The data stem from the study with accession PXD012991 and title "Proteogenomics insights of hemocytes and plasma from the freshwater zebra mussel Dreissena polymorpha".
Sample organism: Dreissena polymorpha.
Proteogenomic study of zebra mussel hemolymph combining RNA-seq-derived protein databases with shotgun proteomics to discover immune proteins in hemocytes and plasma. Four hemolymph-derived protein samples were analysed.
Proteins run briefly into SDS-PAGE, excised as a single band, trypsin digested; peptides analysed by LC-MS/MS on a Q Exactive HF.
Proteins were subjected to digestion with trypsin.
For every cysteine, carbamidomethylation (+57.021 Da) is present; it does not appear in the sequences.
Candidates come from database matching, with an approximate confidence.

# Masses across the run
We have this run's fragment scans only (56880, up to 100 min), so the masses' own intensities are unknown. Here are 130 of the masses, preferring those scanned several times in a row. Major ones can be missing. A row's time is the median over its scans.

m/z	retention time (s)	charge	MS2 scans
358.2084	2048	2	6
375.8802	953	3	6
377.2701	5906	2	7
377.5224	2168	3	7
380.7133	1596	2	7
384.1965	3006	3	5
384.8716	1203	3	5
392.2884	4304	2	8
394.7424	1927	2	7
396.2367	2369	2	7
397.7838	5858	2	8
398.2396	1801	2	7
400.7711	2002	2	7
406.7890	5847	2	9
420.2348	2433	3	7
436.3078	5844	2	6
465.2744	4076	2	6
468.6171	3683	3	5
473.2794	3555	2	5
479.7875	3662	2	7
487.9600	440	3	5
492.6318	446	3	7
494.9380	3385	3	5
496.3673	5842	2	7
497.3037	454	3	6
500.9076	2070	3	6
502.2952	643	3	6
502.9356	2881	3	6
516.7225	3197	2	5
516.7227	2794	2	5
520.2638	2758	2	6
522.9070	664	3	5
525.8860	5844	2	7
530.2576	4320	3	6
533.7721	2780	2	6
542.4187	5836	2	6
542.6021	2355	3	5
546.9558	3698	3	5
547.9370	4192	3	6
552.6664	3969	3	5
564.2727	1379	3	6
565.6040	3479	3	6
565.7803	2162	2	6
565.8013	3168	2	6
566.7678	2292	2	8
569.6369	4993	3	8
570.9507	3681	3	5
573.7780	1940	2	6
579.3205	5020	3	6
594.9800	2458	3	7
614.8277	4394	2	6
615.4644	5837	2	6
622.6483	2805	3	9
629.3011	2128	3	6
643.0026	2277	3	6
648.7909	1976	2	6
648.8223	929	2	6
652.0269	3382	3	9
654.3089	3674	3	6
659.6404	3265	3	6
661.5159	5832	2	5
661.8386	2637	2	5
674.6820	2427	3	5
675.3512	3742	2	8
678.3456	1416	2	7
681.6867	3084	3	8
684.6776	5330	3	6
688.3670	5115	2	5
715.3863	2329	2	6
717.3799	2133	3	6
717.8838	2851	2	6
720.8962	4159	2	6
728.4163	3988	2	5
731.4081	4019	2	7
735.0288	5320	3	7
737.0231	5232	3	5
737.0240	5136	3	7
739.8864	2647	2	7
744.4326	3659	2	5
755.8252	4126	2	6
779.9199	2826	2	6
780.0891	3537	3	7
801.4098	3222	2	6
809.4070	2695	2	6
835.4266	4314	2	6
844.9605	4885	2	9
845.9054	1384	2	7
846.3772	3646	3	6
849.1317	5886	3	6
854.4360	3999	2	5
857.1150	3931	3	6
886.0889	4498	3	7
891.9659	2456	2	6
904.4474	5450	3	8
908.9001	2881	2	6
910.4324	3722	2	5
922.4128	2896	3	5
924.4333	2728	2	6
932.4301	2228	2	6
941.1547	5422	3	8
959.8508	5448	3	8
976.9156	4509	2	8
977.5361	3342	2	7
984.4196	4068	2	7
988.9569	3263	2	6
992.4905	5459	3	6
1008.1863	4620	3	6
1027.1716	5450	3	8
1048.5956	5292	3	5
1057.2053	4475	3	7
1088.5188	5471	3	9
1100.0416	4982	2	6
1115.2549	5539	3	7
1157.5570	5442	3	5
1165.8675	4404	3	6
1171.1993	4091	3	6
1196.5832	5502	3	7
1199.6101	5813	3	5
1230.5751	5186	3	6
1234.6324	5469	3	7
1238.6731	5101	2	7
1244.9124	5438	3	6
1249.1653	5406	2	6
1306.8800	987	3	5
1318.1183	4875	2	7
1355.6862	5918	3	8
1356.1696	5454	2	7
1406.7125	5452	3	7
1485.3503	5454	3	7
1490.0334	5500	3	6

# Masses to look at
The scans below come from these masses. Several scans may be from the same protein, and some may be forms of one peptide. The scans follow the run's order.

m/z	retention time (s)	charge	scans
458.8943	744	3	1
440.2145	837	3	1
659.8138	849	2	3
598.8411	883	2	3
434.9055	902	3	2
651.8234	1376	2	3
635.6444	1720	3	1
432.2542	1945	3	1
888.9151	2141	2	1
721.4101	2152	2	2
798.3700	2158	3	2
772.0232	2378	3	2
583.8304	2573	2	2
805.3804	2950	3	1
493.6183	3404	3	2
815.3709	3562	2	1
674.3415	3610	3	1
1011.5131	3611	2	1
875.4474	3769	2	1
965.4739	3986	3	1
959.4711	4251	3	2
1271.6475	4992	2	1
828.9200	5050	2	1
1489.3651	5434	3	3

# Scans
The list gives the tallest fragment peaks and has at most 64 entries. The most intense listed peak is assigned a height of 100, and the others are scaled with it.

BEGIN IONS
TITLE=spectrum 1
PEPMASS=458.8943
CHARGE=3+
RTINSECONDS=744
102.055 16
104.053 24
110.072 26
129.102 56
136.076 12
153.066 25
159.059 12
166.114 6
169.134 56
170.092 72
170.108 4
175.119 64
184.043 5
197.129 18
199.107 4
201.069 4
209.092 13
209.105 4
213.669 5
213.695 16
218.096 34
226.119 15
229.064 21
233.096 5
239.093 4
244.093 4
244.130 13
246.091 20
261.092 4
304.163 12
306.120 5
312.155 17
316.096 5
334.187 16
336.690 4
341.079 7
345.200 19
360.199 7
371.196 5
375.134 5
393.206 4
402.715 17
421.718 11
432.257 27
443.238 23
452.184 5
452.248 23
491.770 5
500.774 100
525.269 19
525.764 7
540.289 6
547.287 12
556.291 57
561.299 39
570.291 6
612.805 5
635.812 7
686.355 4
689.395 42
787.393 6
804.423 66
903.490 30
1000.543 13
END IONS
Marked peaks: {"175.119": "y1 +R", "304.163": "y2 +E", "432.257": "y3 +K", "561.299": "y4 +E", "689.395": "y5 +K", "345.200": "y5^2+", "804.423": "y6 +D", "402.715": "y6^2+", "903.490": "y7 +V", "452.248": "y7^2+", "1000.543": "y8 +P", "500.774": "y8^2+", "334.187": "y8^3+", "246.091": "b2 +NM", "375.134": "b3 +E", "336.690": "y5-NH3^2+", "787.393": "y6-NH3", "491.770": "y8-H2O^2+", "556.291": "y9-H2O^2+", "229.064": "b2-NH3", "218.096": "a2", "169.134": "int(PV-CO)", "197.129": "int(PV)", "233.096": "int(ME-CO)", "244.130": "int(DK)", "261.092": "int(ME)", "312.155": "int(PVD)", "102.055": "E immonium", "104.053": "M immonium"}
Matches:
1) NMEPVDKEKER: 0.99
Source protein: Septin-7 (DPMN_193082, A0A9D3Y618)

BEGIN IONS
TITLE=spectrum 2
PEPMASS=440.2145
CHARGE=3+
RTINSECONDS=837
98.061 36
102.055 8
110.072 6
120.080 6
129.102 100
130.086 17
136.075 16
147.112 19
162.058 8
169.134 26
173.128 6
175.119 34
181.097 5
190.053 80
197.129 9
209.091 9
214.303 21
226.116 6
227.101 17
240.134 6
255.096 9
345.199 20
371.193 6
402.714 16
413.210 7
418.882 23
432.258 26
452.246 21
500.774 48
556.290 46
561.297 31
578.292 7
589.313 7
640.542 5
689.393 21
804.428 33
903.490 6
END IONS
Relative to scan 1, this peptide measures about 56.04 Da lighter. Recurring here: that scan's y4, y5, y5^2+, y6, y6^2+, y7, y7^2+ and y8^2+. Moved by the same mass: scan 1's b2 to 190.053 (b1 here).
Marked peaks: {"175.119": "y1 +R", "432.258": "y3 +KE", "561.297": "y4 +E", "689.393": "y5 +K", "345.199": "y5^2+", "804.428": "y6 +D", "402.714": "y6^2+", "903.490": "y7 +V", "452.246": "y7^2+", "500.774": "y8^2+ +P", "190.053": "b1 +[Acetyl]-M[Oxidation]", "556.290": "y9-H2O^2+", "255.096": "b2-CH4SO", "162.058": "a1", "418.882": "parent-CH4SO^3+", "169.134": "int(PV-CO)", "197.129": "int(PV)", "209.091": "int(EP-H2O)", "227.101": "int(EP)", "102.055": "E immonium"}
Matches:
1) [Acetyl]-M[Oxidation]EPVDKEKER: 0.99
Source protein: Septin-7 (DPMN_193082, A0A9D3Y618)

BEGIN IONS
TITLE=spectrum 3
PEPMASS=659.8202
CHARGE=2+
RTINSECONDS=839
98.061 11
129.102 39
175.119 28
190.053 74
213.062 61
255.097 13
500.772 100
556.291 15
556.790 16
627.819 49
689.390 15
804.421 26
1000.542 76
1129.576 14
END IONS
The same neutral mass as scan 2, in a different charge state and at about the same time. Recurring here: scan 2's b1, y1, y5, y6 and y8^2+.
Marked peaks: {"175.119": "y1 +R", "689.390": "y5", "804.421": "y6 +D", "1000.542": "y8 +PV", "500.772": "y8^2+", "1129.576": "y9 +E", "190.053": "b1 +[Acetyl]-M[Oxidation]", "556.291": "y9-H2O^2+", "556.790": "y9-NH3^2+", "255.097": "b2-CH4SO", "627.819": "parent-CH4SO^2+"}
Matches:
1) [Acetyl]-M[Oxidation]EPVDKEKER: 0.99
Source protein: Septin-7 (DPMN_193082, A0A9D3Y618)

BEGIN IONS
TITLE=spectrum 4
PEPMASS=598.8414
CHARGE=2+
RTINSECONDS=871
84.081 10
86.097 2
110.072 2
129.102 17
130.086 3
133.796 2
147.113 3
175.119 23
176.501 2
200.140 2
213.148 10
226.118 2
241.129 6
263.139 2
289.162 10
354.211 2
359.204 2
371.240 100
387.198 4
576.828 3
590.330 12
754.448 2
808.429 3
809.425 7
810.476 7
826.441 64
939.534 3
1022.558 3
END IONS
Marked peaks: {"175.119": "y1 +R", "371.240": "y3 +PV", "810.476": "y7", "939.534": "y8 +E", "387.198": "b3 +TRE", "826.441": "b7", "1022.558": "b9 +PV", "354.211": "y3-NH3", "241.129": "b2-NH3", "808.429": "b7-H2O", "359.204": "a3", "590.330": "parent-NH3^2+", "84.081": "K-NH3 immonium"}
Matches:
1) TREPVKDPVR: 0.90
Source protein: Septin-7 (DPMN_193082, A0A9D3Y618)

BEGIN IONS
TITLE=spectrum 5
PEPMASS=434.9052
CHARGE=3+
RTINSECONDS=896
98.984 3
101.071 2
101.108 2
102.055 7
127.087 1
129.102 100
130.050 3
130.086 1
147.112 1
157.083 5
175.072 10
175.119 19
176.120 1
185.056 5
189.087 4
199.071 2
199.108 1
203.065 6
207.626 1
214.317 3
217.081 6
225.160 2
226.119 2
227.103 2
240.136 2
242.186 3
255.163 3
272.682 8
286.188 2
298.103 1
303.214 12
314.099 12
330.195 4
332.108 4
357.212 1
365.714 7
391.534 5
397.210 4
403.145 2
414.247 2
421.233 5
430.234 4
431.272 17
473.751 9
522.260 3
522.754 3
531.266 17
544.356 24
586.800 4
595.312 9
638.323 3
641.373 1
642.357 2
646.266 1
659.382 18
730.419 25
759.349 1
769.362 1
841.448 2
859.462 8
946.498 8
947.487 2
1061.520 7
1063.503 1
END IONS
Marked peaks: {"175.119": "y1 +R", "303.214": "y2 +K", "431.272": "y3 +Q", "544.356": "y4 +L", "272.682": "y4^2+", "659.382": "y5 +D", "330.195": "y5^2+", "730.419": "y6 +A", "365.714": "y6^2+", "859.462": "y7 +E", "430.234": "y7^2+", "946.498": "y8 +S", "473.751": "y8^2+", "1061.520": "y9 +D", "531.266": "y9^2+", "595.312": "y10^2+ +K", "397.210": "y10^3+", "242.186": "b2 +LK", "357.212": "b3 +D", "759.349": "b7", "286.188": "y2-NH3", "414.247": "y3-NH3", "207.626": "y3-NH3^2+", "641.373": "y5-H2O", "642.357": "y5-NH3", "841.448": "y7-H2O", "421.233": "y7-H2O^2+", "522.260": "y9-H2O^2+", "522.754": "y9-NH3^2+", "586.800": "y10-NH3^2+", "225.160": "b2-NH3", "175.072": "int(DS-CO)", "185.056": "int(DS-H2O)", "189.087": "int(SE-CO)", "199.071": "int(SE-H2O)", "203.065": "int(DS)", "217.081": "int(SE)", "314.099": "int(DSE-H2O)", "332.108": "int(DSE)", "403.145": "int(DSEA)", "101.071": "Q immonium", "101.108": "K immonium", "102.055": "E immonium", "176.120": "y1 iso1"}
Matches:
1) LKDSEADLQKR: 0.99
Source protein: Septin-7 (DPMN_193082, A0A9D3Y618)

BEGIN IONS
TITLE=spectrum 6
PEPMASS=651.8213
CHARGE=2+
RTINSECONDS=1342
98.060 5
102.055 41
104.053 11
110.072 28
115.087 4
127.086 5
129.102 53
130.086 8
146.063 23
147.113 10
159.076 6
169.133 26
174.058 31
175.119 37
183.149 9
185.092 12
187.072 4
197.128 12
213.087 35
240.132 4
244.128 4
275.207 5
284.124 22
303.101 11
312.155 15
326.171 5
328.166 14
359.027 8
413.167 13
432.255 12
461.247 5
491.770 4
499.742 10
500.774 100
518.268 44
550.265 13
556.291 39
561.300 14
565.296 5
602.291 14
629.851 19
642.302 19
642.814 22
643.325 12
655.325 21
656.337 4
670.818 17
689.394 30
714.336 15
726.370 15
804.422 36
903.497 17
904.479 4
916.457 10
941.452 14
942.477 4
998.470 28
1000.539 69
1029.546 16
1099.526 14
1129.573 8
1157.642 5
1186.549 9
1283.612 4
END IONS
Compared with scan 2, the neutral mass is about 15.99 Da lighter. The peaks in common include scan 2's y1, y3, y4, y5, y6, y7 and y8^2+. Moved by the same mass: that scan's b1 to 174.058.
Marked peaks: {"175.119": "y1 +R", "432.255": "y3 +KE", "561.300": "y4 +E", "689.394": "y5 +K", "804.422": "y6 +D", "903.497": "y7 +V", "1000.539": "y8 +P", "500.774": "y8^2+", "565.296": "y9^2+ +E", "174.058": "b1 +[Acetyl]-M", "303.101": "b2 +E", "491.770": "y8-H2O^2+", "556.291": "y9-H2O^2+", "146.063": "a1", "642.814": "parent-H2O^2+", "169.133": "int(PV-CO)", "197.128": "int(PV)", "244.128": "int(DK)", "312.155": "int(PVD)", "326.171": "int(EPV)", "102.055": "E immonium", "104.053": "M immonium"}
Matches:
1) [Acetyl]-MEPVDKEKER: 0.99
Source protein: Septin-7 (DPMN_193082, A0A9D3Y618)

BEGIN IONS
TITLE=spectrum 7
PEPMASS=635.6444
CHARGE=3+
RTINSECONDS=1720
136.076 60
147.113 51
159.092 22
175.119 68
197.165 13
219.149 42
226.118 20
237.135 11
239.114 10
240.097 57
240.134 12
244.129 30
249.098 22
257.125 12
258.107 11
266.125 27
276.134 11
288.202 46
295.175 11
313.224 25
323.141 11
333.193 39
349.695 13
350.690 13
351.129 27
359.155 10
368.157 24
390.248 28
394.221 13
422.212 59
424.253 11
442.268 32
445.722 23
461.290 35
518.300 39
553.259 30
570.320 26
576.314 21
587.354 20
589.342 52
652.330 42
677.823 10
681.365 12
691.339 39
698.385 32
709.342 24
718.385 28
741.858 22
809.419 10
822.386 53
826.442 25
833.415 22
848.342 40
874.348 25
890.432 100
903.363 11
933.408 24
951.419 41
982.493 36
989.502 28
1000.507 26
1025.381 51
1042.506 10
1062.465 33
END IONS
Marked peaks: {"147.113": "y1 +K", "333.193": "y2 +W", "461.290": "y3 +K", "576.314": "y4 +D", "691.339": "y5 +D", "822.386": "y6 +M", "951.419": "y7 +E", "313.224": "b3 +KAL", "442.268": "b4 +E", "570.320": "b5 +Q", "698.385": "b6 +Q", "349.695": "b6^2+", "826.442": "b7 +Q", "933.408": "y7-H2O", "1062.465": "y8-NH3", "424.253": "b4-H2O", "681.365": "b6-NH3", "809.419": "b7-NH3", "359.155": "int(DDK)", "159.092": "W immonium"}
Matches:
1) KALEQQQQEMDDKWK: 0.99
Source protein: Septin-7 (DPMN_193082, A0A9D3Y618)

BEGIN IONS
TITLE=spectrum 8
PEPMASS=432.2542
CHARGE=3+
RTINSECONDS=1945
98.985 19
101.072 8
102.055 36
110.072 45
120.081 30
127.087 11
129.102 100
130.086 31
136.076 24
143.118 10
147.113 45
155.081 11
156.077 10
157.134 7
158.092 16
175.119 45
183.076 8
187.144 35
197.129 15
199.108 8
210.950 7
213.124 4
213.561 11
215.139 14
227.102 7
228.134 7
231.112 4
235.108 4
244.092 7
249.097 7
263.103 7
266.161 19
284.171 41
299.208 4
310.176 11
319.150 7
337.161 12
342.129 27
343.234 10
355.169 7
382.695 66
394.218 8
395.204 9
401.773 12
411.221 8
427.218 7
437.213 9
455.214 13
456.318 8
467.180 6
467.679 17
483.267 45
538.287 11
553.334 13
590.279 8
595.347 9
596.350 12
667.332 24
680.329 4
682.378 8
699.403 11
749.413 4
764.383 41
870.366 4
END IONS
Marked peaks: {"147.113": "y1 +K", "284.171": "y2 +H", "483.267": "y4 +AQ", "596.350": "y5 +I", "343.234": "b3 +KTI", "456.318": "b4 +L", "699.403": "b6 +NE", "129.102": "y1-H2O", "130.086": "y1-NH3", "266.161": "y2-H2O", "394.218": "y3-H2O", "395.204": "y3-NH3", "411.221": "y7-H2O^2+", "213.124": "b2-NH3", "553.334": "b5-NH3", "682.378": "b6-NH3", "337.161": "int(AQH)", "101.072": "Q immonium", "102.055": "E immonium", "110.072": "H immonium"}
Matches:
1) KTILNEIAQHK: 0.99
Source protein: Septin-7 (DPMN_193082, A0A9D3Y618)

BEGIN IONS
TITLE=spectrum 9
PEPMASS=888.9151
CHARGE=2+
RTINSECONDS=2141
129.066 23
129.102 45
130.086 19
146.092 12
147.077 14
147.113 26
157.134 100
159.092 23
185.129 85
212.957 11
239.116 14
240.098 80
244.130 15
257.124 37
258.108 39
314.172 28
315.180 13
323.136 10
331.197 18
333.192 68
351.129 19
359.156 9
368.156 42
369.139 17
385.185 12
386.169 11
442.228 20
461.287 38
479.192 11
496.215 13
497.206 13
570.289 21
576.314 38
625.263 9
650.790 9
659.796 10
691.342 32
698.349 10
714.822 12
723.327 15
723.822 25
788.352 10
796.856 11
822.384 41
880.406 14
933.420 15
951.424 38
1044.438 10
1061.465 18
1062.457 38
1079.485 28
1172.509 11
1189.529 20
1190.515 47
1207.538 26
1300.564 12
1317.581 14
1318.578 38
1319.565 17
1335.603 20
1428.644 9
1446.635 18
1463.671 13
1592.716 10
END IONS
Against scan 7, the neutral mass is about 128.10 Da lighter. Shared peaks include that scan's y1, y2, y3, y4, y5, y6 and y7. Moved by the same mass: scan 7's b3 to 185.129 (b2 here), b4 to 314.172 (b3 here), b5 to 442.228 (b4 here), b6 to 570.289 (b5 here), b7 to 698.349 (b6 here).
Marked peaks: {"147.113": "y1 +K", "333.192": "y2 +W", "461.287": "y3 +K", "576.314": "y4 +D", "691.342": "y5 +D", "822.384": "y6 +M", "951.424": "y7 +E", "1079.485": "y8 +Q", "1207.538": "y9 +Q", "1335.603": "y10 +Q", "1463.671": "y11 +Q", "1592.716": "y12 +E", "796.856": "y12^2+", "185.129": "b2 +AL", "314.172": "b3 +E", "442.228": "b4 +Q", "570.289": "b5 +Q", "698.349": "b6 +Q", "129.102": "y1-H2O", "130.086": "y1-NH3", "315.180": "y2-H2O", "933.420": "y7-H2O", "1061.465": "y8-H2O", "1062.457": "y8-NH3", "1189.529": "y9-H2O", "1190.515": "y9-NH3", "1317.581": "y10-H2O", "1318.578": "y10-NH3", "659.796": "y10-NH3^2+", "1446.635": "y11-NH3", "723.327": "y11-H2O^2+", "723.822": "y11-NH3^2+", "157.134": "a2", "880.406": "parent-NH3^2+", "240.098": "int(EQ-H2O)", "244.130": "int(DK)", "257.124": "int(QQ)", "258.108": "int(EQ)", "359.156": "int(DDK)", "368.156": "int(EQQ-H2O)", "385.185": "int(QQQ)", "386.169": "int(EQQ)", "159.092": "W immonium"}
Matches:
1) ALEQQQQEMDDKWK: 0.99
Source protein: Septin-7 (DPMN_193082, A0A9D3Y618)

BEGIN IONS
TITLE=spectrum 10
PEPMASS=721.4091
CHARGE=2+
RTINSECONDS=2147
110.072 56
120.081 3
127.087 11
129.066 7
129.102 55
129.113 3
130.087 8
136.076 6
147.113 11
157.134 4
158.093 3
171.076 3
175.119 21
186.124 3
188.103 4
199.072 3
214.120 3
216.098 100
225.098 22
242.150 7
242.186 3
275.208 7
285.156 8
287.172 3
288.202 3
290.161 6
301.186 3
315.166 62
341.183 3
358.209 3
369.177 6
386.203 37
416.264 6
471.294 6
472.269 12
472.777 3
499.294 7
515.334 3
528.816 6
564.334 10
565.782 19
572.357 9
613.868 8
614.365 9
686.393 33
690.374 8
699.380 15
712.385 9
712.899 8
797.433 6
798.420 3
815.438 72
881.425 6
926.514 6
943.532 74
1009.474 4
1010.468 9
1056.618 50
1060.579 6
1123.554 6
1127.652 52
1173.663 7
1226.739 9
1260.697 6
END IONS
Marked peaks: {"175.119": "y1 +R", "288.202": "y2 +L", "416.264": "y3 +Q", "515.334": "y4 +V", "572.357": "y5 +G", "686.393": "y6 +N", "815.438": "y7 +E", "943.532": "y8 +K", "472.269": "y8^2+", "1056.618": "y9 +L", "528.816": "y9^2+", "1127.652": "y10 +A", "564.334": "y10^2+", "1226.739": "y11 +V", "613.868": "y11^2+", "216.098": "b2 +TN", "315.166": "b3 +V", "386.203": "b4 +A", "499.294": "b5 +L", "158.093": "y1-NH3", "797.433": "y7-H2O", "798.420": "y7-NH3", "926.514": "y8-NH3", "199.072": "b2-NH3", "369.177": "b4-NH3", "188.103": "a2", "287.172": "a3", "358.209": "a4", "471.294": "a5", "712.899": "parent-NH3^2+", "186.124": "int(NV-CO)", "214.120": "int(NV)", "242.150": "int(QL)", "242.186": "int(LK)", "285.156": "int(NVA)", "129.113": "R immonium", "614.365": "y11^2+ iso1"}
Matches:
1) TNVALKENGVQLR: 0.99
Source protein: Septin-7 (DPMN_193082, A0A9D3Y618)

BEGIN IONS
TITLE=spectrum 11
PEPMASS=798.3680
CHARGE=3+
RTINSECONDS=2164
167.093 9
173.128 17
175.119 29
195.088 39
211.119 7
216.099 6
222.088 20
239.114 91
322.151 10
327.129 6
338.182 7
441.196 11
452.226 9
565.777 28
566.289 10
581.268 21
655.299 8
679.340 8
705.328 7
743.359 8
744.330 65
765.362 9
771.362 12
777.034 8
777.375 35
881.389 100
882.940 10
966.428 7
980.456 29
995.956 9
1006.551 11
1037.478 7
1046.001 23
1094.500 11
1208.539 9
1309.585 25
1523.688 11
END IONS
Marked peaks: {"175.119": "y1 +R", "338.182": "y2 +Y", "452.226": "y3 +N", "581.268": "y4 +E", "744.330": "y5 +Y", "881.389": "y6 +H", "441.196": "y6^2+", "980.456": "y7 +V", "1094.500": "y8 +N", "1208.539": "y9 +N", "1309.585": "y10 +T", "655.299": "y10^2+", "1523.688": "y12 +DV", "882.940": "y14^2+ +LK", "239.114": "b2 +TH", "995.956": "y16-NH3^2+", "322.151": "b3-CH4SO", "211.119": "a2", "777.034": "parent-CH4SO^3+", "216.099": "int(TN)"}
Matches:
1) THM[Oxidation]QDLKDVTNNVHYENYR: 0.99
Source protein: Septin-7 (DPMN_193082, A0A9D3Y618)

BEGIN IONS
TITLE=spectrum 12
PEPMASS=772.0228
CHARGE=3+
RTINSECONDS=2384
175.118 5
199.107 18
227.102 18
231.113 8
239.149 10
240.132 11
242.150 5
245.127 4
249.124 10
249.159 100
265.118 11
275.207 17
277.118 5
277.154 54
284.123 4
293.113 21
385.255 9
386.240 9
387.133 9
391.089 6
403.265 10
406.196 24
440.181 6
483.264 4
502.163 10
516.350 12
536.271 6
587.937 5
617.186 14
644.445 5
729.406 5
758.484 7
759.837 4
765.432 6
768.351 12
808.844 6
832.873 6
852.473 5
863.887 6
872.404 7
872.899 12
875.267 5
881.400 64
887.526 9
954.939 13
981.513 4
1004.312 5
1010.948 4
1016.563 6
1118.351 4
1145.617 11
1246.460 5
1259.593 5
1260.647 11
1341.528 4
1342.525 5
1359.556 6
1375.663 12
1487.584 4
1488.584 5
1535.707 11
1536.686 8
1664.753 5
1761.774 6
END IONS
Marked peaks: {"275.207": "y2 +KK", "403.265": "y3 +Q", "516.350": "y4 +I", "644.445": "y5 +K", "758.484": "y6 +N", "887.526": "y7 +E", "1016.563": "y8 +E", "1145.617": "y9 +E", "1260.647": "y10 +D", "1375.663": "y11 +D", "1535.707": "y12 +C", "768.351": "y12^2+", "1664.753": "y13 +E", "832.873": "y13^2+", "1761.774": "y14 +P", "881.400": "y14^2+", "954.939": "y15^2+ +F", "277.154": "b2 +IY", "406.196": "b3 +E", "385.255": "y3-H2O", "386.240": "y3-NH3", "759.837": "y12-NH3^2+", "872.404": "y14-H2O^2+", "872.899": "y14-NH3^2+", "1010.948": "y16-NH3^2+", "249.159": "a2", "199.107": "int(PE-CO)", "227.102": "int(PE)", "242.150": "int(IQ)", "245.127": "int(FP)", "249.124": "int(EF-CO)", "265.118": "int(YE-CO)", "277.118": "int(EF)", "293.113": "int(YE)", "387.133": "int(PEC)", "391.089": "int(CDD)", "440.181": "int(YEF)", "617.186": "int(PECDD)"}
Matches:
1) IYEFPECDDEEENKIQKK: 0.99
Source protein: Septin-7 (DPMN_193082, A0A9D3Y618)

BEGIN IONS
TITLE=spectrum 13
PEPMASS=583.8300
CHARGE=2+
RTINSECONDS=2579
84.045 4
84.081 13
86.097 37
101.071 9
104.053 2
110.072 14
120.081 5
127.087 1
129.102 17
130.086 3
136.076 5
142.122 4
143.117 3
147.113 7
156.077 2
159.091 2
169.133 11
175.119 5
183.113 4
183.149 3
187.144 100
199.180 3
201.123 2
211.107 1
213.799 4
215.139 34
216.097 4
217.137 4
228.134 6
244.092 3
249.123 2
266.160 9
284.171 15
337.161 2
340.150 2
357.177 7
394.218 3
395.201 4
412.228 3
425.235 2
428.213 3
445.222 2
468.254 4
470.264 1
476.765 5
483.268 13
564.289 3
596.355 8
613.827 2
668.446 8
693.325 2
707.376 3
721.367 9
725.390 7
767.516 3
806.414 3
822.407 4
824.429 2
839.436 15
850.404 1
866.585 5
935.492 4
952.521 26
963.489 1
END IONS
Relative to scan 8, the neutral mass is about 128.10 Da lighter. Recurring here: scan 8's y1, y2, y4 and y5. Shifted by that mass: that scan's b3 to 215.139 (b2 here).
Marked peaks: {"147.113": "y1 +K", "284.171": "y2 +H", "412.228": "y3 +Q", "483.268": "y4 +A", "596.355": "y5 +I", "725.390": "y6 +E", "839.436": "y7 +N", "952.521": "y8 +L", "476.765": "y8^2+", "215.139": "b2 +TI", "129.102": "y1-H2O", "130.086": "y1-NH3", "266.160": "y2-H2O", "394.218": "y3-H2O", "395.201": "y3-NH3", "707.376": "y6-H2O", "822.407": "y7-NH3", "935.492": "y8-NH3", "468.254": "y8-NH3^2+", "425.235": "b4-NH3", "187.144": "a2", "216.097": "int(NE-CO)", "228.134": "int(LN)", "244.092": "int(NE)", "337.161": "int(AQH)", "357.177": "int(LNE)", "428.213": "int(NEIA)", "470.264": "int(ILNE)", "84.045": "E-H2O immonium", "84.081": "K-NH3 immonium", "86.097": "L/I immonium", "101.071": "Q immonium", "110.072": "H immonium"}
Matches:
1) TILNEIAQHK: 0.99
Source protein: Septin-7 (DPMN_193082, A0A9D3Y618)

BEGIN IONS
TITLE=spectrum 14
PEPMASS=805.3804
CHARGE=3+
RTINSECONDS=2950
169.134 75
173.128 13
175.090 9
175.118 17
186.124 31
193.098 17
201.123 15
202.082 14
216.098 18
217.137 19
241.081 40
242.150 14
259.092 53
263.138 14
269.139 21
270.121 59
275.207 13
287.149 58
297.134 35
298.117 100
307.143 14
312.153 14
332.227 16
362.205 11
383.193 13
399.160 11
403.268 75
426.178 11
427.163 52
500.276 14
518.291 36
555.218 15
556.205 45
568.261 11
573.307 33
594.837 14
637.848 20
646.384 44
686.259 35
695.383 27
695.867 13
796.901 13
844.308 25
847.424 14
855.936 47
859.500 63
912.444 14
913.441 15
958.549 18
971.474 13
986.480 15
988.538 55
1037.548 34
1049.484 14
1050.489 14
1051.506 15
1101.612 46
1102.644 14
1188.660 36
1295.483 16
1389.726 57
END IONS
Marked peaks: {"275.207": "y2 +KK", "332.227": "y3 +G", "403.268": "y4 +A", "518.291": "y5 +D", "646.384": "y6 +K", "859.500": "y8 +NV", "988.538": "y9 +E", "1101.612": "y10 +L", "1188.660": "y11 +S", "594.837": "y11^2+", "1389.726": "y13 +SN", "695.383": "y13^2+", "855.936": "y16^2+ +TGY", "1050.489": "y19^2+ +EEM", "500.276": "y5-H2O", "796.901": "y15-NH3^2+", "847.424": "y16-NH3^2+", "912.444": "y17-H2O^2+", "297.134": "b2-H2O", "298.117": "b2-NH3", "426.178": "b3-H2O", "427.163": "b3-NH3", "555.218": "b4-H2O", "556.205": "b4-NH3", "686.259": "b5-H2O", "1295.483": "b11-H2O", "287.149": "a2", "173.128": "int(SL-CO)", "186.124": "int(GK)", "201.123": "int(SL)", "202.082": "int(SN)", "241.081": "int(EE-H2O)", "259.092": "int(EE)"}
Matches:
1) QWEEMTGYSNSLENVKDAGKK: 0.99
Source protein: Septin-7 (DPMN_193082, A0A9D3Y618)

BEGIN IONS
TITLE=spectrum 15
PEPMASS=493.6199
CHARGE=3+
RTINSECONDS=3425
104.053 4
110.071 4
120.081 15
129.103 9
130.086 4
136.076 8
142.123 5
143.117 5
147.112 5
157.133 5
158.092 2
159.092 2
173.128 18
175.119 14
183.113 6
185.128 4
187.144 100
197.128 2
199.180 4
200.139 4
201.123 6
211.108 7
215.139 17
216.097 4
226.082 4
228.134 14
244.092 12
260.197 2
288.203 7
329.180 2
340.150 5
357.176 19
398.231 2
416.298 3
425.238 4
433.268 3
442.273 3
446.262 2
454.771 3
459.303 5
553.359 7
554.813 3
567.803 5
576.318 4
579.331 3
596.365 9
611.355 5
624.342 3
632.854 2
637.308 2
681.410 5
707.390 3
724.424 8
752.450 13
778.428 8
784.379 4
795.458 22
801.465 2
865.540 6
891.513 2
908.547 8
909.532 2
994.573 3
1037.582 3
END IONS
Against scan 13, the neutral mass is about 312.19 Da heavier. Recurring here: scan 13's b2. Shifted by that mass: that scan's y1 to 459.303 (y3 here), y2 to 596.365 (y4 here), y3 to 724.424 (y5 here), y4 to 795.458 (y6 here), y5 to 908.547 (y7 here).
Marked peaks: {"175.119": "y1 +R", "288.203": "y2 +I", "459.303": "y3 +K[Carbamyl]", "596.365": "y4 +H", "724.424": "y5 +Q", "795.458": "y6 +A", "398.231": "y6^2+", "908.547": "y7 +I", "454.771": "y7^2+", "1037.582": "y8 +E", "576.318": "y9^2+ +N", "632.854": "y10^2+ +L", "215.139": "b2 +TI", "442.273": "b4 +LN", "158.092": "y1-NH3", "579.331": "y4-NH3", "707.390": "y5-NH3", "778.428": "y6-NH3", "891.513": "y7-NH3", "446.262": "y7-NH3^2+", "567.803": "y9-NH3^2+", "624.342": "y10-NH3^2+", "197.128": "b2-H2O", "425.238": "b4-NH3", "187.144": "a2", "157.133": "int(IA-CO)", "185.128": "int(IA)", "200.139": "int(LN-CO)", "216.097": "int(NE-CO)", "226.082": "int(NE-H2O)", "228.134": "int(LN)", "244.092": "int(NE)", "357.176": "int(LNE)", "110.071": "H immonium"}
Matches:
1) TILNEIAQHK[Carbamyl]IR: 0.90
Source protein: Septin-7 (DPMN_193082, A0A9D3Y618)

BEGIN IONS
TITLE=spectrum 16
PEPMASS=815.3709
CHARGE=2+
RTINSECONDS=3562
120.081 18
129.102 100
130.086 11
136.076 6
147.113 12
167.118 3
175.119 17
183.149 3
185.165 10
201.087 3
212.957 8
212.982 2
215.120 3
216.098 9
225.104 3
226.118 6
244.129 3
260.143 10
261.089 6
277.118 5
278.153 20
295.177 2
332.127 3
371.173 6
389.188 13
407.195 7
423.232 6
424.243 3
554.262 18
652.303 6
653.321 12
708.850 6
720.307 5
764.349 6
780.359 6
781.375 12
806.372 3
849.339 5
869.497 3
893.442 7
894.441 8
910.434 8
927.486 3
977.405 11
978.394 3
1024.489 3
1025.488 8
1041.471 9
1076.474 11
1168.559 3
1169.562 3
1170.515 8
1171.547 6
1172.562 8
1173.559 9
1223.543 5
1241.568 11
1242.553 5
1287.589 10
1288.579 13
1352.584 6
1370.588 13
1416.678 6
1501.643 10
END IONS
Marked peaks: {"147.113": "y1 +K", "278.153": "y2 +M", "407.195": "y3 +E", "554.262": "y4 +F", "910.434": "y7 +EQV", "1041.471": "y8 +M", "1170.515": "y9 +E", "1370.588": "y11 +EA", "1501.643": "y12 +M", "260.143": "b2 +KM", "389.188": "b3 +E", "720.307": "b6 +AEM", "849.339": "b7 +E", "977.405": "b8 +Q", "1076.474": "b9 +V", "1223.543": "b10 +F", "1352.584": "b11 +E", "129.102": "y1-H2O", "130.086": "y1-NH3", "371.173": "b3-H2O", "201.087": "int(EA)", "261.089": "int(ME)", "277.118": "int(FE)", "332.127": "int(MEA)", "120.081": "F immonium"}
Matches:
1) KMEAEMEQVFEMK: 0.99
Source protein: Septin-7 (DPMN_193082, A0A9D3Y618)
Looks chimeric with: VIKDFMIQGGDFTR, 2+, precursor 813.92. Ions: y1 175.119, y3 423.232, y6 652.303, y7 780.359, y8 893.442, y9 1024.489, y10 1171.547

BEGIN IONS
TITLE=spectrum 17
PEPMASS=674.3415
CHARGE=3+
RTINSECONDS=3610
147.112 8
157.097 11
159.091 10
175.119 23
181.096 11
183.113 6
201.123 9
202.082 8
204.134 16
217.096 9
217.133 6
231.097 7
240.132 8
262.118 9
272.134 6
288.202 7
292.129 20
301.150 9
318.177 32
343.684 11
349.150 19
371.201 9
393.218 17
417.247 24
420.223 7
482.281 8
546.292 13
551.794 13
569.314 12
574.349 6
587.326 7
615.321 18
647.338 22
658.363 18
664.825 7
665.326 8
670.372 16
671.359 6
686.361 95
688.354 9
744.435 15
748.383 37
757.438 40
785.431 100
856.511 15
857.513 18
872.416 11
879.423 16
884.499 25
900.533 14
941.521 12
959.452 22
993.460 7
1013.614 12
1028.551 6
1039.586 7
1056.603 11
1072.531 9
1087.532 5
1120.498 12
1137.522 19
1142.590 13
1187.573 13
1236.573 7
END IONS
Marked peaks: {"147.112": "y1 +K", "204.134": "y2 +G", "318.177": "y3 +N", "417.247": "y4 +V", "546.292": "y5 +E", "647.338": "y6 +T", "748.383": "y7 +T", "879.423": "y8 +M", "993.460": "y9 +N", "1137.522": "y11 +GS", "1236.573": "y12 +V", "272.134": "b2 +DR", "371.201": "b3 +V", "615.321": "b5 +PF", "686.361": "b6 +A", "343.684": "b6^2+", "785.431": "b7 +V", "393.218": "b7^2+", "884.499": "b8 +V", "941.521": "b9 +G", "1028.551": "b10 +S", "1142.590": "b11 +N", "301.150": "y3-NH3", "1120.498": "y11-NH3", "587.326": "a5", "658.363": "a6", "757.438": "a7", "157.097": "int(VG)", "202.082": "int(SN)", "231.097": "int(TE)"}
Matches:
1) DRVPFAVVGSNMTTEVNGK: 0.99
Source protein: Septin-7 (DPMN_193082, A0A9D3Y618)

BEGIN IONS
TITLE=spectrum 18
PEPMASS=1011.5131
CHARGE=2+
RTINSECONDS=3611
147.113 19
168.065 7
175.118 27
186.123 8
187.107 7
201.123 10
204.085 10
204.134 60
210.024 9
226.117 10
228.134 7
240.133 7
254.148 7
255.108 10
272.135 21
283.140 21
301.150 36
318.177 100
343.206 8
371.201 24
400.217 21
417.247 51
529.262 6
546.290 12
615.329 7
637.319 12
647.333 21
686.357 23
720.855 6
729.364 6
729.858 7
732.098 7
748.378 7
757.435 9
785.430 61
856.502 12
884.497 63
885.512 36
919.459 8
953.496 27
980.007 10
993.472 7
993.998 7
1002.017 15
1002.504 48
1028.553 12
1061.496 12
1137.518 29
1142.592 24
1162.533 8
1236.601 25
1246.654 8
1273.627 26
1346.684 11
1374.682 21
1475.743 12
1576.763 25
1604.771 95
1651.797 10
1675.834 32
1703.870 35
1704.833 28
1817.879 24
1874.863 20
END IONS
Marked peaks: {"147.113": "y1 +K", "204.134": "y2 +G", "318.177": "y3 +N", "417.247": "y4 +V", "546.290": "y5 +E", "647.333": "y6 +T", "748.378": "y7 +T", "993.472": "y9 +NM", "1137.518": "y11 +GS", "1236.601": "y12 +V", "953.496": "y18^2+", "272.135": "b2 +DR", "371.201": "b3 +V", "615.329": "b5 +PF", "686.357": "b6 +A", "785.430": "b7 +V", "884.497": "b8 +V", "1028.553": "b10 +GS", "1142.592": "b11 +N", "1273.627": "b12 +M", "637.319": "b12^2+", "1374.682": "b13 +T", "1475.743": "b14 +T", "1604.771": "b15 +E", "1817.879": "b17 +VN", "186.123": "y2-H2O", "187.107": "y2-NH3", "301.150": "y3-NH3", "400.217": "y4-NH3", "529.262": "y5-NH3", "255.108": "b2-NH3", "729.364": "b14-H2O^2+", "729.858": "b14-NH3^2+", "343.206": "a3", "757.435": "a7", "856.502": "a8", "1346.684": "a13", "1002.504": "parent-NH3^2+"}
Matches:
1) DRVPFAVVGSNMTTEVNGK via the M+1 peak: 0.99
Source protein: Septin-7 (DPMN_193082, A0A9D3Y618)

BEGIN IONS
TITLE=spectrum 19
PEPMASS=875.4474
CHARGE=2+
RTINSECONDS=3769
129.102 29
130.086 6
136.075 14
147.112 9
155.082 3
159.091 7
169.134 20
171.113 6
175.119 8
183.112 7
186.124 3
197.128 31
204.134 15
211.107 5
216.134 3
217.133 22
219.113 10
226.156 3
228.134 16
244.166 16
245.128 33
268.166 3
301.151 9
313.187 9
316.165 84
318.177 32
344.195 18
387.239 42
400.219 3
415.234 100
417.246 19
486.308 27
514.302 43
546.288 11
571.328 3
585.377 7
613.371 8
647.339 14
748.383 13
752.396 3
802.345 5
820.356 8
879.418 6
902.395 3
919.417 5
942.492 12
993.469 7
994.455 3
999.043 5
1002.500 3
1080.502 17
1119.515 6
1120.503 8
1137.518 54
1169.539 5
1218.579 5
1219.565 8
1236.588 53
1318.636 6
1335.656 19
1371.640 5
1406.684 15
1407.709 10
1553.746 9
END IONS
Against scan 17, this peptide measures about 271.12 Da lighter. The peaks in common include scan 17's y4, y5, y6, y7, y8, y9, y11 and y12. Moved by the same mass: that scan's b5 to 344.195 (b3 here), b6 to 415.234 (b4 here), b7 to 514.302 (b5 here), b8 to 613.371 (b6 here).
Marked peaks: {"147.112": "y1 +K", "204.134": "y2 +G", "318.177": "y3 +N", "417.246": "y4 +V", "546.288": "y5 +E", "647.339": "y6 +T", "748.383": "y7 +T", "879.418": "y8 +M", "993.469": "y9 +N", "1080.502": "y10 +S", "1137.518": "y11 +G", "1236.588": "y12 +V", "1335.656": "y13 +V", "1406.684": "y14 +A", "197.128": "b2 +VP", "344.195": "b3 +F", "415.234": "b4 +A", "514.302": "b5 +V", "613.371": "b6 +V", "1002.500": "b10", "129.102": "y1-H2O", "130.086": "y1-NH3", "186.124": "y2-H2O", "301.151": "y3-NH3", "400.219": "y4-NH3", "1119.515": "y11-H2O", "1120.503": "y11-NH3", "1218.579": "y12-H2O", "1219.565": "y12-NH3", "1318.636": "y13-NH3", "169.134": "a2", "387.239": "a4", "486.308": "a5", "585.377": "a6", "171.113": "int(AV)", "217.133": "int(PF-CO)", "219.113": "int(FA)", "245.128": "int(PF)", "316.165": "int(PFA)"}
Matches:
1) VPFAVVGSNMTTEVNGK: 0.99
Source protein: Septin-7 (DPMN_193082, A0A9D3Y618)

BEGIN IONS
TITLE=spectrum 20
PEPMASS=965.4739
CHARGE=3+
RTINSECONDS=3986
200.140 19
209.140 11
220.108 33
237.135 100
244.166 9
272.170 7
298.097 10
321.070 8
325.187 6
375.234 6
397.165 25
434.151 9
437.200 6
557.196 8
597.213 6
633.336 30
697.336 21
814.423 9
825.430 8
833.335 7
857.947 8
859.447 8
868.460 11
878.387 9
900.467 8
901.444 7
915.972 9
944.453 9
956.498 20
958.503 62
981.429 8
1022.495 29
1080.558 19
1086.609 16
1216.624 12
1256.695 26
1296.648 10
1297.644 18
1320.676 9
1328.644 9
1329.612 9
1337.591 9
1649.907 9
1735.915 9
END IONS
Marked peaks: {"697.336": "y5", "1022.495": "y8 +PLD", "900.467": "y16^2+", "1328.644": "y22^2+", "237.135": "b2 +VH", "397.165": "b3 +C", "557.196": "b4 +C", "833.335": "b6 +LY", "633.336": "y5-CH4SO", "958.503": "y8-CH4SO", "1256.695": "y11-CH4SO", "1735.915": "y16-CH4SO", "868.460": "y16-CH4SO^2+", "1296.648": "y22-CH4SO^2+", "209.140": "a2", "434.151": "int(CCL)", "597.213": "int(CCLY)"}
Matches:
1) VHCCLYFISPTGHGLKPLDVEFM[Oxidation]R via the M+2 peak: 0.90
Source protein: Septin-7 (DPMN_193082, A0A9D3Y618)

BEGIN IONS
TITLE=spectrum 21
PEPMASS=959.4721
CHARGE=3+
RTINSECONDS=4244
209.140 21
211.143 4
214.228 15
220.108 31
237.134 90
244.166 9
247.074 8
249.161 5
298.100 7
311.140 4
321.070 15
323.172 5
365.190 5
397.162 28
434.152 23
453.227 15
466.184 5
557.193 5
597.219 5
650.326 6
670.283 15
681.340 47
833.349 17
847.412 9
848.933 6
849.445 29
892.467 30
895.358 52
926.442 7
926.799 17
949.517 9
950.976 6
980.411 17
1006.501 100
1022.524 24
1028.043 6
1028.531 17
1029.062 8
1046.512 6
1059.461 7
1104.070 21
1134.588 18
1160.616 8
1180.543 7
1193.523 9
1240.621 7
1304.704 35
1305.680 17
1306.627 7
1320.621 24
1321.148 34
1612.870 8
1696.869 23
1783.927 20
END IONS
Marked peaks: {"453.227": "y3 +FMR", "681.340": "y5 +VE", "1006.501": "y8 +PLD", "1134.588": "y9 +K", "1304.704": "y11 +GL", "1696.869": "y15", "848.933": "y15^2+", "1783.927": "y16 +S", "892.467": "y16^2+", "1022.524": "y18^2+ +FI", "1104.070": "y19^2+ +Y", "1160.616": "y20^2+ +L", "1240.621": "y21^2+ +C", "1320.621": "y22^2+ +C", "237.134": "b2 +VH", "397.162": "b3 +C", "557.193": "b4 +C", "670.283": "b5 +L", "833.349": "b6 +Y", "980.411": "b7 +F", "1180.543": "b9 +IS", "209.140": "a2", "211.143": "int(PL)", "311.140": "int(YF)", "321.070": "int(CC)", "365.190": "int(GHGL)", "434.152": "int(CCL)", "597.219": "int(CCLY)"}
Matches:
1) VHCCLYFISPTGHGLKPLDVEFMR: 0.99
Source protein: Septin-7 (DPMN_193082, A0A9D3Y618)

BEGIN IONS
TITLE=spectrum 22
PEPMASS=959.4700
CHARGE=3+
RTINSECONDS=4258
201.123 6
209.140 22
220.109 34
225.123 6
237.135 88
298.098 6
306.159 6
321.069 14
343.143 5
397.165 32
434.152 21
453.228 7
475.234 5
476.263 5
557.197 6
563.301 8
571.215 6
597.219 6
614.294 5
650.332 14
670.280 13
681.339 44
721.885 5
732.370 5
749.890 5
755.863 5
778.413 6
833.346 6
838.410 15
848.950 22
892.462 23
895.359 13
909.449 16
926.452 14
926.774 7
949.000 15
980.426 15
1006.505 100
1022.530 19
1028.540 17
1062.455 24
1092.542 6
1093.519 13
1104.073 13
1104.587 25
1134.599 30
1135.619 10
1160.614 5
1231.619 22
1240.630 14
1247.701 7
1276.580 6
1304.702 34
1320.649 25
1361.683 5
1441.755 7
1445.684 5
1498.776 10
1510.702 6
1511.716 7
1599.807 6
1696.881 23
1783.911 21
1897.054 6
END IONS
Same precursor as scan 21 and at about the same time. The peaks in common include that scan's y15^2+, y16, y16^2+, y18^2+, y19^2+, y20^2+, y21^2+ and y22^2+.
Marked peaks: {"306.159": "y2 +MR", "453.228": "y3 +F", "681.339": "y5 +VE", "909.449": "y7 +LD", "1006.505": "y8 +P", "1134.599": "y9 +K", "1247.701": "y10 +L", "1304.702": "y11 +G", "1441.755": "y12 +H", "1498.776": "y13 +G", "749.890": "y13^2+", "1599.807": "y14 +T", "1696.881": "y15 +P", "848.950": "y15^2+", "1783.911": "y16 +S", "892.462": "y16^2+", "949.000": "y17^2+ +I", "1022.530": "y18^2+ +F", "1104.073": "y19^2+ +Y", "1160.614": "y20^2+ +L", "1240.630": "y21^2+ +C", "1320.649": "y22^2+ +C", "926.452": "y23^3+ +H", "237.135": "b2 +VH", "397.165": "b3 +C", "557.197": "b4 +C", "670.280": "b5 +L", "833.346": "b6 +Y", "980.426": "b7 +F", "1231.619": "y21-H2O^2+", "209.140": "a2", "201.123": "int(IS)", "298.098": "int(HC)", "321.069": "int(CC)", "434.152": "int(CCL)", "571.215": "int(HCCL)", "597.219": "int(CCLY)"}
Matches:
1) VHCCLYFISPTGHGLKPLDVEFMR: 0.99
Source protein: Septin-7 (DPMN_193082, A0A9D3Y618)

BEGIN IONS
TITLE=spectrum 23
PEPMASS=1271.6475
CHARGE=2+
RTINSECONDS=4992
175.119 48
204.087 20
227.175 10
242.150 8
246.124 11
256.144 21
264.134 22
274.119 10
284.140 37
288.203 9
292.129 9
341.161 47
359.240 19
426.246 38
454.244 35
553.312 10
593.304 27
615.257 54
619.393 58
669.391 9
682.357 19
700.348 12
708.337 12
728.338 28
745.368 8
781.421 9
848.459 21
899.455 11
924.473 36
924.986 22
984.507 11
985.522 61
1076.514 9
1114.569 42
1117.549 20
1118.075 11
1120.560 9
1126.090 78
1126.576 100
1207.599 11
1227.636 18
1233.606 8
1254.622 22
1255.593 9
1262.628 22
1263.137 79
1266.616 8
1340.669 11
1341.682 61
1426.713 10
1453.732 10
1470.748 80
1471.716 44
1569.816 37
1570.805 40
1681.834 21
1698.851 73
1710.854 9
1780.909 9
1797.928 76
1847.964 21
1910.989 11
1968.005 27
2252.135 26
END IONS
Marked peaks: {"175.119": "y1 +R", "288.203": "y2 +L", "359.240": "y3 +A", "619.393": "y5 +FL", "848.459": "y7 +ND", "985.522": "y8 +H", "1114.569": "y9 +E", "1227.636": "y10 +L", "1341.682": "y11 +N", "1470.748": "y12 +E", "1569.816": "y13 +V", "1698.851": "y14 +E", "1797.928": "y15 +V", "899.455": "y15^2+", "1910.989": "y16 +I", "1968.005": "y17 +G", "984.507": "y17^2+", "1126.090": "y19^2+ +PW", "1207.599": "y20^2+ +Y", "292.129": "b2 +QY", "745.368": "b6", "1453.732": "y12-NH3", "1681.834": "y14-NH3", "1780.909": "y15-NH3", "1117.549": "y19-NH3^2+", "274.119": "b2-H2O", "615.257": "b5-NH3", "728.338": "b6-NH3", "264.134": "a2", "1262.628": "parent-H2O^2+", "1263.137": "parent-NH3^2+", "256.144": "int(PW-CO)", "284.140": "int(PW)", "341.161": "int(PWG)", "454.244": "int(PWGI)", "553.312": "int(PWGIV)", "682.357": "int(PWGIVE)"}
Matches:
1) QYPWGIVEVENLEHNDFLALR: 0.90
Source protein: Septin-7 (DPMN_193082, A0A9D3Y618)

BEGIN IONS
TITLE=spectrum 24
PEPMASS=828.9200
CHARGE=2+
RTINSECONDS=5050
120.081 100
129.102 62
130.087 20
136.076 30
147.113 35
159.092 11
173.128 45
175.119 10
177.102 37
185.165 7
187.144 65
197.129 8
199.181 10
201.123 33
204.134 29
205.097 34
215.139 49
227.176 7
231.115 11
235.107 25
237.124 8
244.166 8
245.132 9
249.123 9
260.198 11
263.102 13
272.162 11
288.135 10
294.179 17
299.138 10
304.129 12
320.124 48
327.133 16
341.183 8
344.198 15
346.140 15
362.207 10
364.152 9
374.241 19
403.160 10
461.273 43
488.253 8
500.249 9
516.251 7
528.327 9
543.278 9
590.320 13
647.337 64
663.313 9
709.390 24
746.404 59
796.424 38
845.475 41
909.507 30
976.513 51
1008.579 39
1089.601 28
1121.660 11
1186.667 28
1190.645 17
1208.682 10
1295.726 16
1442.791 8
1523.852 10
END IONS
Marked peaks: {"147.113": "y1 +K", "204.134": "y2 +G", "374.241": "y4 +GL", "461.273": "y5 +S", "590.320": "y6 +E", "647.337": "y7 +G", "746.404": "y8 +V", "845.475": "y9 +V", "976.513": "y10 +M", "1089.601": "y11 +L", "1190.645": "y12 +T", "205.097": "b2 +GF", "320.124": "b3 +D", "129.102": "y1-H2O", "130.087": "y1-NH3", "663.313": "b6-H2O", "177.102": "a2", "231.115": "int(MV)", "235.107": "int(FD-CO)", "245.132": "int(LM)", "249.123": "int(FT)", "263.102": "int(FD)", "344.198": "int(LMV)", "346.140": "int(DFT-H2O)", "364.152": "int(DFT)", "120.081": "F immonium"}
Matches:
1) GFDFTLMVVGESGLGK: 0.99
Source protein: Septin-7 (DPMN_193082, A0A9D3Y618)
Looks chimeric with: TLFSSIVLSGGSTLFK, 2+, precursor 828.96. Ions: b2 215.139, y2 294.179, b3 362.207, y7 709.390, y8 796.424, y9 909.507, y10 1008.579, y11 1121.660, y12 1208.682, y13 1295.726, y14 1442.791

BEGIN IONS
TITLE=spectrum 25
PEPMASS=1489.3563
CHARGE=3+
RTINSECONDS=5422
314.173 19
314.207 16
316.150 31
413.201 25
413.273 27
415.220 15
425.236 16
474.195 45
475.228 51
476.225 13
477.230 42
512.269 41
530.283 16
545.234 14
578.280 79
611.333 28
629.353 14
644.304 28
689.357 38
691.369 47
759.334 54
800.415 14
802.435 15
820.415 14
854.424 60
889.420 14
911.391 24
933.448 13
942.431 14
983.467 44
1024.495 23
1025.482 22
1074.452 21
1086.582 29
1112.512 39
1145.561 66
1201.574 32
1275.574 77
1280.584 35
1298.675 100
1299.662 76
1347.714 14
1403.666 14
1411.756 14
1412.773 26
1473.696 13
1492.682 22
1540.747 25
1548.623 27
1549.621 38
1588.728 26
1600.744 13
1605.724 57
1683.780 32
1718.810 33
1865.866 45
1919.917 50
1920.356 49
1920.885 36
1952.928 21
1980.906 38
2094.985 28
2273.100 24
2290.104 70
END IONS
Marked peaks: {"477.230": "y4", "578.280": "y5 +T", "691.369": "y6 +L", "854.424": "y7 +Y", "983.467": "y8 +E", "1112.512": "y9 +E", "1275.574": "y10 +Y", "1403.666": "y11 +K", "1605.724": "y13 +DS", "1718.810": "y14 +I", "1865.866": "y15 +F", "933.448": "y15^2+", "1980.906": "y16 +D", "2290.104": "y19 +PVI", "1145.561": "y19^2+", "314.207": "b3 +LTV", "413.273": "b4 +V", "629.353": "b6 +DT", "2273.100": "y19-NH3", "611.333": "b6-H2O", "314.173": "int(VVD)", "316.150": "int(VDT)", "413.201": "int(VDTP)", "415.220": "int(TVVD)", "425.236": "int(PVID)", "474.195": "int(PGFGD)", "545.234": "int(PGFGDA)"}
Matches:
1) LTVVDTPGFGDAVDNSNCWQPVIDFIDSKYEEYLTNESK: 0.90
Source protein: Septin-7 (DPMN_193082, A0A9D3Y618)

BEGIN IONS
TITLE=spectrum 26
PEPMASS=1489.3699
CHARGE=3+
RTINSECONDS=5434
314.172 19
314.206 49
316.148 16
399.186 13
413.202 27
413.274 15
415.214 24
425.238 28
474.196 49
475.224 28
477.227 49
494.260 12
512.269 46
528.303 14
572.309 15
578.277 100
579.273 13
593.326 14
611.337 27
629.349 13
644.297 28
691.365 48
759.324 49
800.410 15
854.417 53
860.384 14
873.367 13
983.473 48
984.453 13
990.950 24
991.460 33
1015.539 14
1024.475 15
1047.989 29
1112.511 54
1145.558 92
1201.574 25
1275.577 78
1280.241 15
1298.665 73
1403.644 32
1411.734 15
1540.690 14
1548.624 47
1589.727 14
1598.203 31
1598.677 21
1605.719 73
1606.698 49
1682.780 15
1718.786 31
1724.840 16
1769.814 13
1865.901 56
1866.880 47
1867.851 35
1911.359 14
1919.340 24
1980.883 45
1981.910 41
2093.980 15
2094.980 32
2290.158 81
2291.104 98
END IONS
Same precursor as scan 25 and at about the same time. The peaks in common include scan 25's y9, y10, y11, y13, y14, y15, y16 and y19^2+.
Marked peaks: {"477.227": "y4", "578.277": "y5 +T", "691.365": "y6 +L", "854.417": "y7 +Y", "983.473": "y8 +E", "1112.511": "y9 +E", "1275.577": "y10 +Y", "1403.644": "y11 +K", "1605.719": "y13 +DS", "1718.786": "y14 +I", "1865.901": "y15 +F", "1980.883": "y16 +D", "990.950": "y16^2+", "2093.980": "y17 +I", "2290.158": "y19 +PV", "1145.558": "y19^2+", "1682.780": "y28^2+", "1919.340": "y33^2+", "314.206": "b3 +LTV", "413.274": "b4 +V", "528.303": "b5 +D", "629.349": "b6 +T", "611.337": "b6-H2O", "314.172": "int(VVD)", "316.148": "int(VDT)", "413.202": "int(VDTP)", "425.238": "int(PVID)", "474.196": "int(PGFGD)", "572.309": "int(PVIDF)", "991.460": "y16^2+ iso1", "2094.980": "y17 iso1"}
Matches:
1) LTVVDTPGFGDAVDNSNCWQPVIDFIDSKYEEYLTNESK: 0.90
Source protein: Septin-7 (DPMN_193082, A0A9D3Y618)

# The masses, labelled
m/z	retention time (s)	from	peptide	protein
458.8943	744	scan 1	NMEPVDKEKER	Septin-7 (A0A9D3Y618)
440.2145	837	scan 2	[Acetyl]-M[Oxidation]EPVDKEKER	Septin-7 (A0A9D3Y618)
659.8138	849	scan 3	[Acetyl]-M[Oxidation]EPVDKEKER	Septin-7 (A0A9D3Y618)
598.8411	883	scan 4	TREPVKDPVR	Septin-7 (A0A9D3Y618)
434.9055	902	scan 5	LKDSEADLQKR	Septin-7 (A0A9D3Y618)
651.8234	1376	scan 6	[Acetyl]-MEPVDKEKER	Septin-7 (A0A9D3Y618)
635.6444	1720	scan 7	KALEQQQQEMDDKWK	Septin-7 (A0A9D3Y618)
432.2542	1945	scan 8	KTILNEIAQHK	Septin-7 (A0A9D3Y618)
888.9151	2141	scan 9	ALEQQQQEMDDKWK	Septin-7 (A0A9D3Y618)
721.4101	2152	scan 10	TNVALKENGVQLR	Septin-7 (A0A9D3Y618)
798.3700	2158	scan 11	THM[Oxidation]QDLKDVTNNVHYENYR	Septin-7 (A0A9D3Y618)
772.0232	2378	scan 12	IYEFPECDDEEENKIQKK	Septin-7 (A0A9D3Y618)
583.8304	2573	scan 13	TILNEIAQHK	Septin-7 (A0A9D3Y618)
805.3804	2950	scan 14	QWEEMTGYSNSLENVKDAGKK	Septin-7 (A0A9D3Y618)
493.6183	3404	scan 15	TILNEIAQHK[Carbamyl]IR	Septin-7 (A0A9D3Y618)
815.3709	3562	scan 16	KMEAEMEQVFEMK	Septin-7 (A0A9D3Y618)
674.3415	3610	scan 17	DRVPFAVVGSNMTTEVNGK	Septin-7 (A0A9D3Y618)
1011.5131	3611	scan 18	DRVPFAVVGSNMTTEVNGK via the M+1 peak	Septin-7 (A0A9D3Y618)
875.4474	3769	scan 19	VPFAVVGSNMTTEVNGK	Septin-7 (A0A9D3Y618)
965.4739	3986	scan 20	VHCCLYFISPTGHGLKPLDVEFM[Oxidation]R via the M+2 peak	Septin-7 (A0A9D3Y618)
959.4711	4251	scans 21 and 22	VHCCLYFISPTGHGLKPLDVEFMR	Septin-7 (A0A9D3Y618)
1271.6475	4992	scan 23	QYPWGIVEVENLEHNDFLALR	Septin-7 (A0A9D3Y618)
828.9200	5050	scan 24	GFDFTLMVVGESGLGK	Septin-7 (A0A9D3Y618)
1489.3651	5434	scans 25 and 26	LTVVDTPGFGDAVDNSNCWQPVIDFIDSKYEEYLTNESK	Septin-7 (A0A9D3Y618)

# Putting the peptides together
- Scans 1, 2, 3, 4, 5, 6, 7, 8, 9, 10, 11, 12, 13, 14, 15, 16, 17, 18, 19, 20, 21, 22, 23, 24, 25 and 26: 20 peptides of Septin-7 (DPMN_193082, A0A9D3Y618). These scans cover residues 58-78, 110-125, 158-209, 220-243, 271-301, 304-322, 328-348, 354-372, 411-423, 431-441, 447-461 and 469-489 of its 495 residues.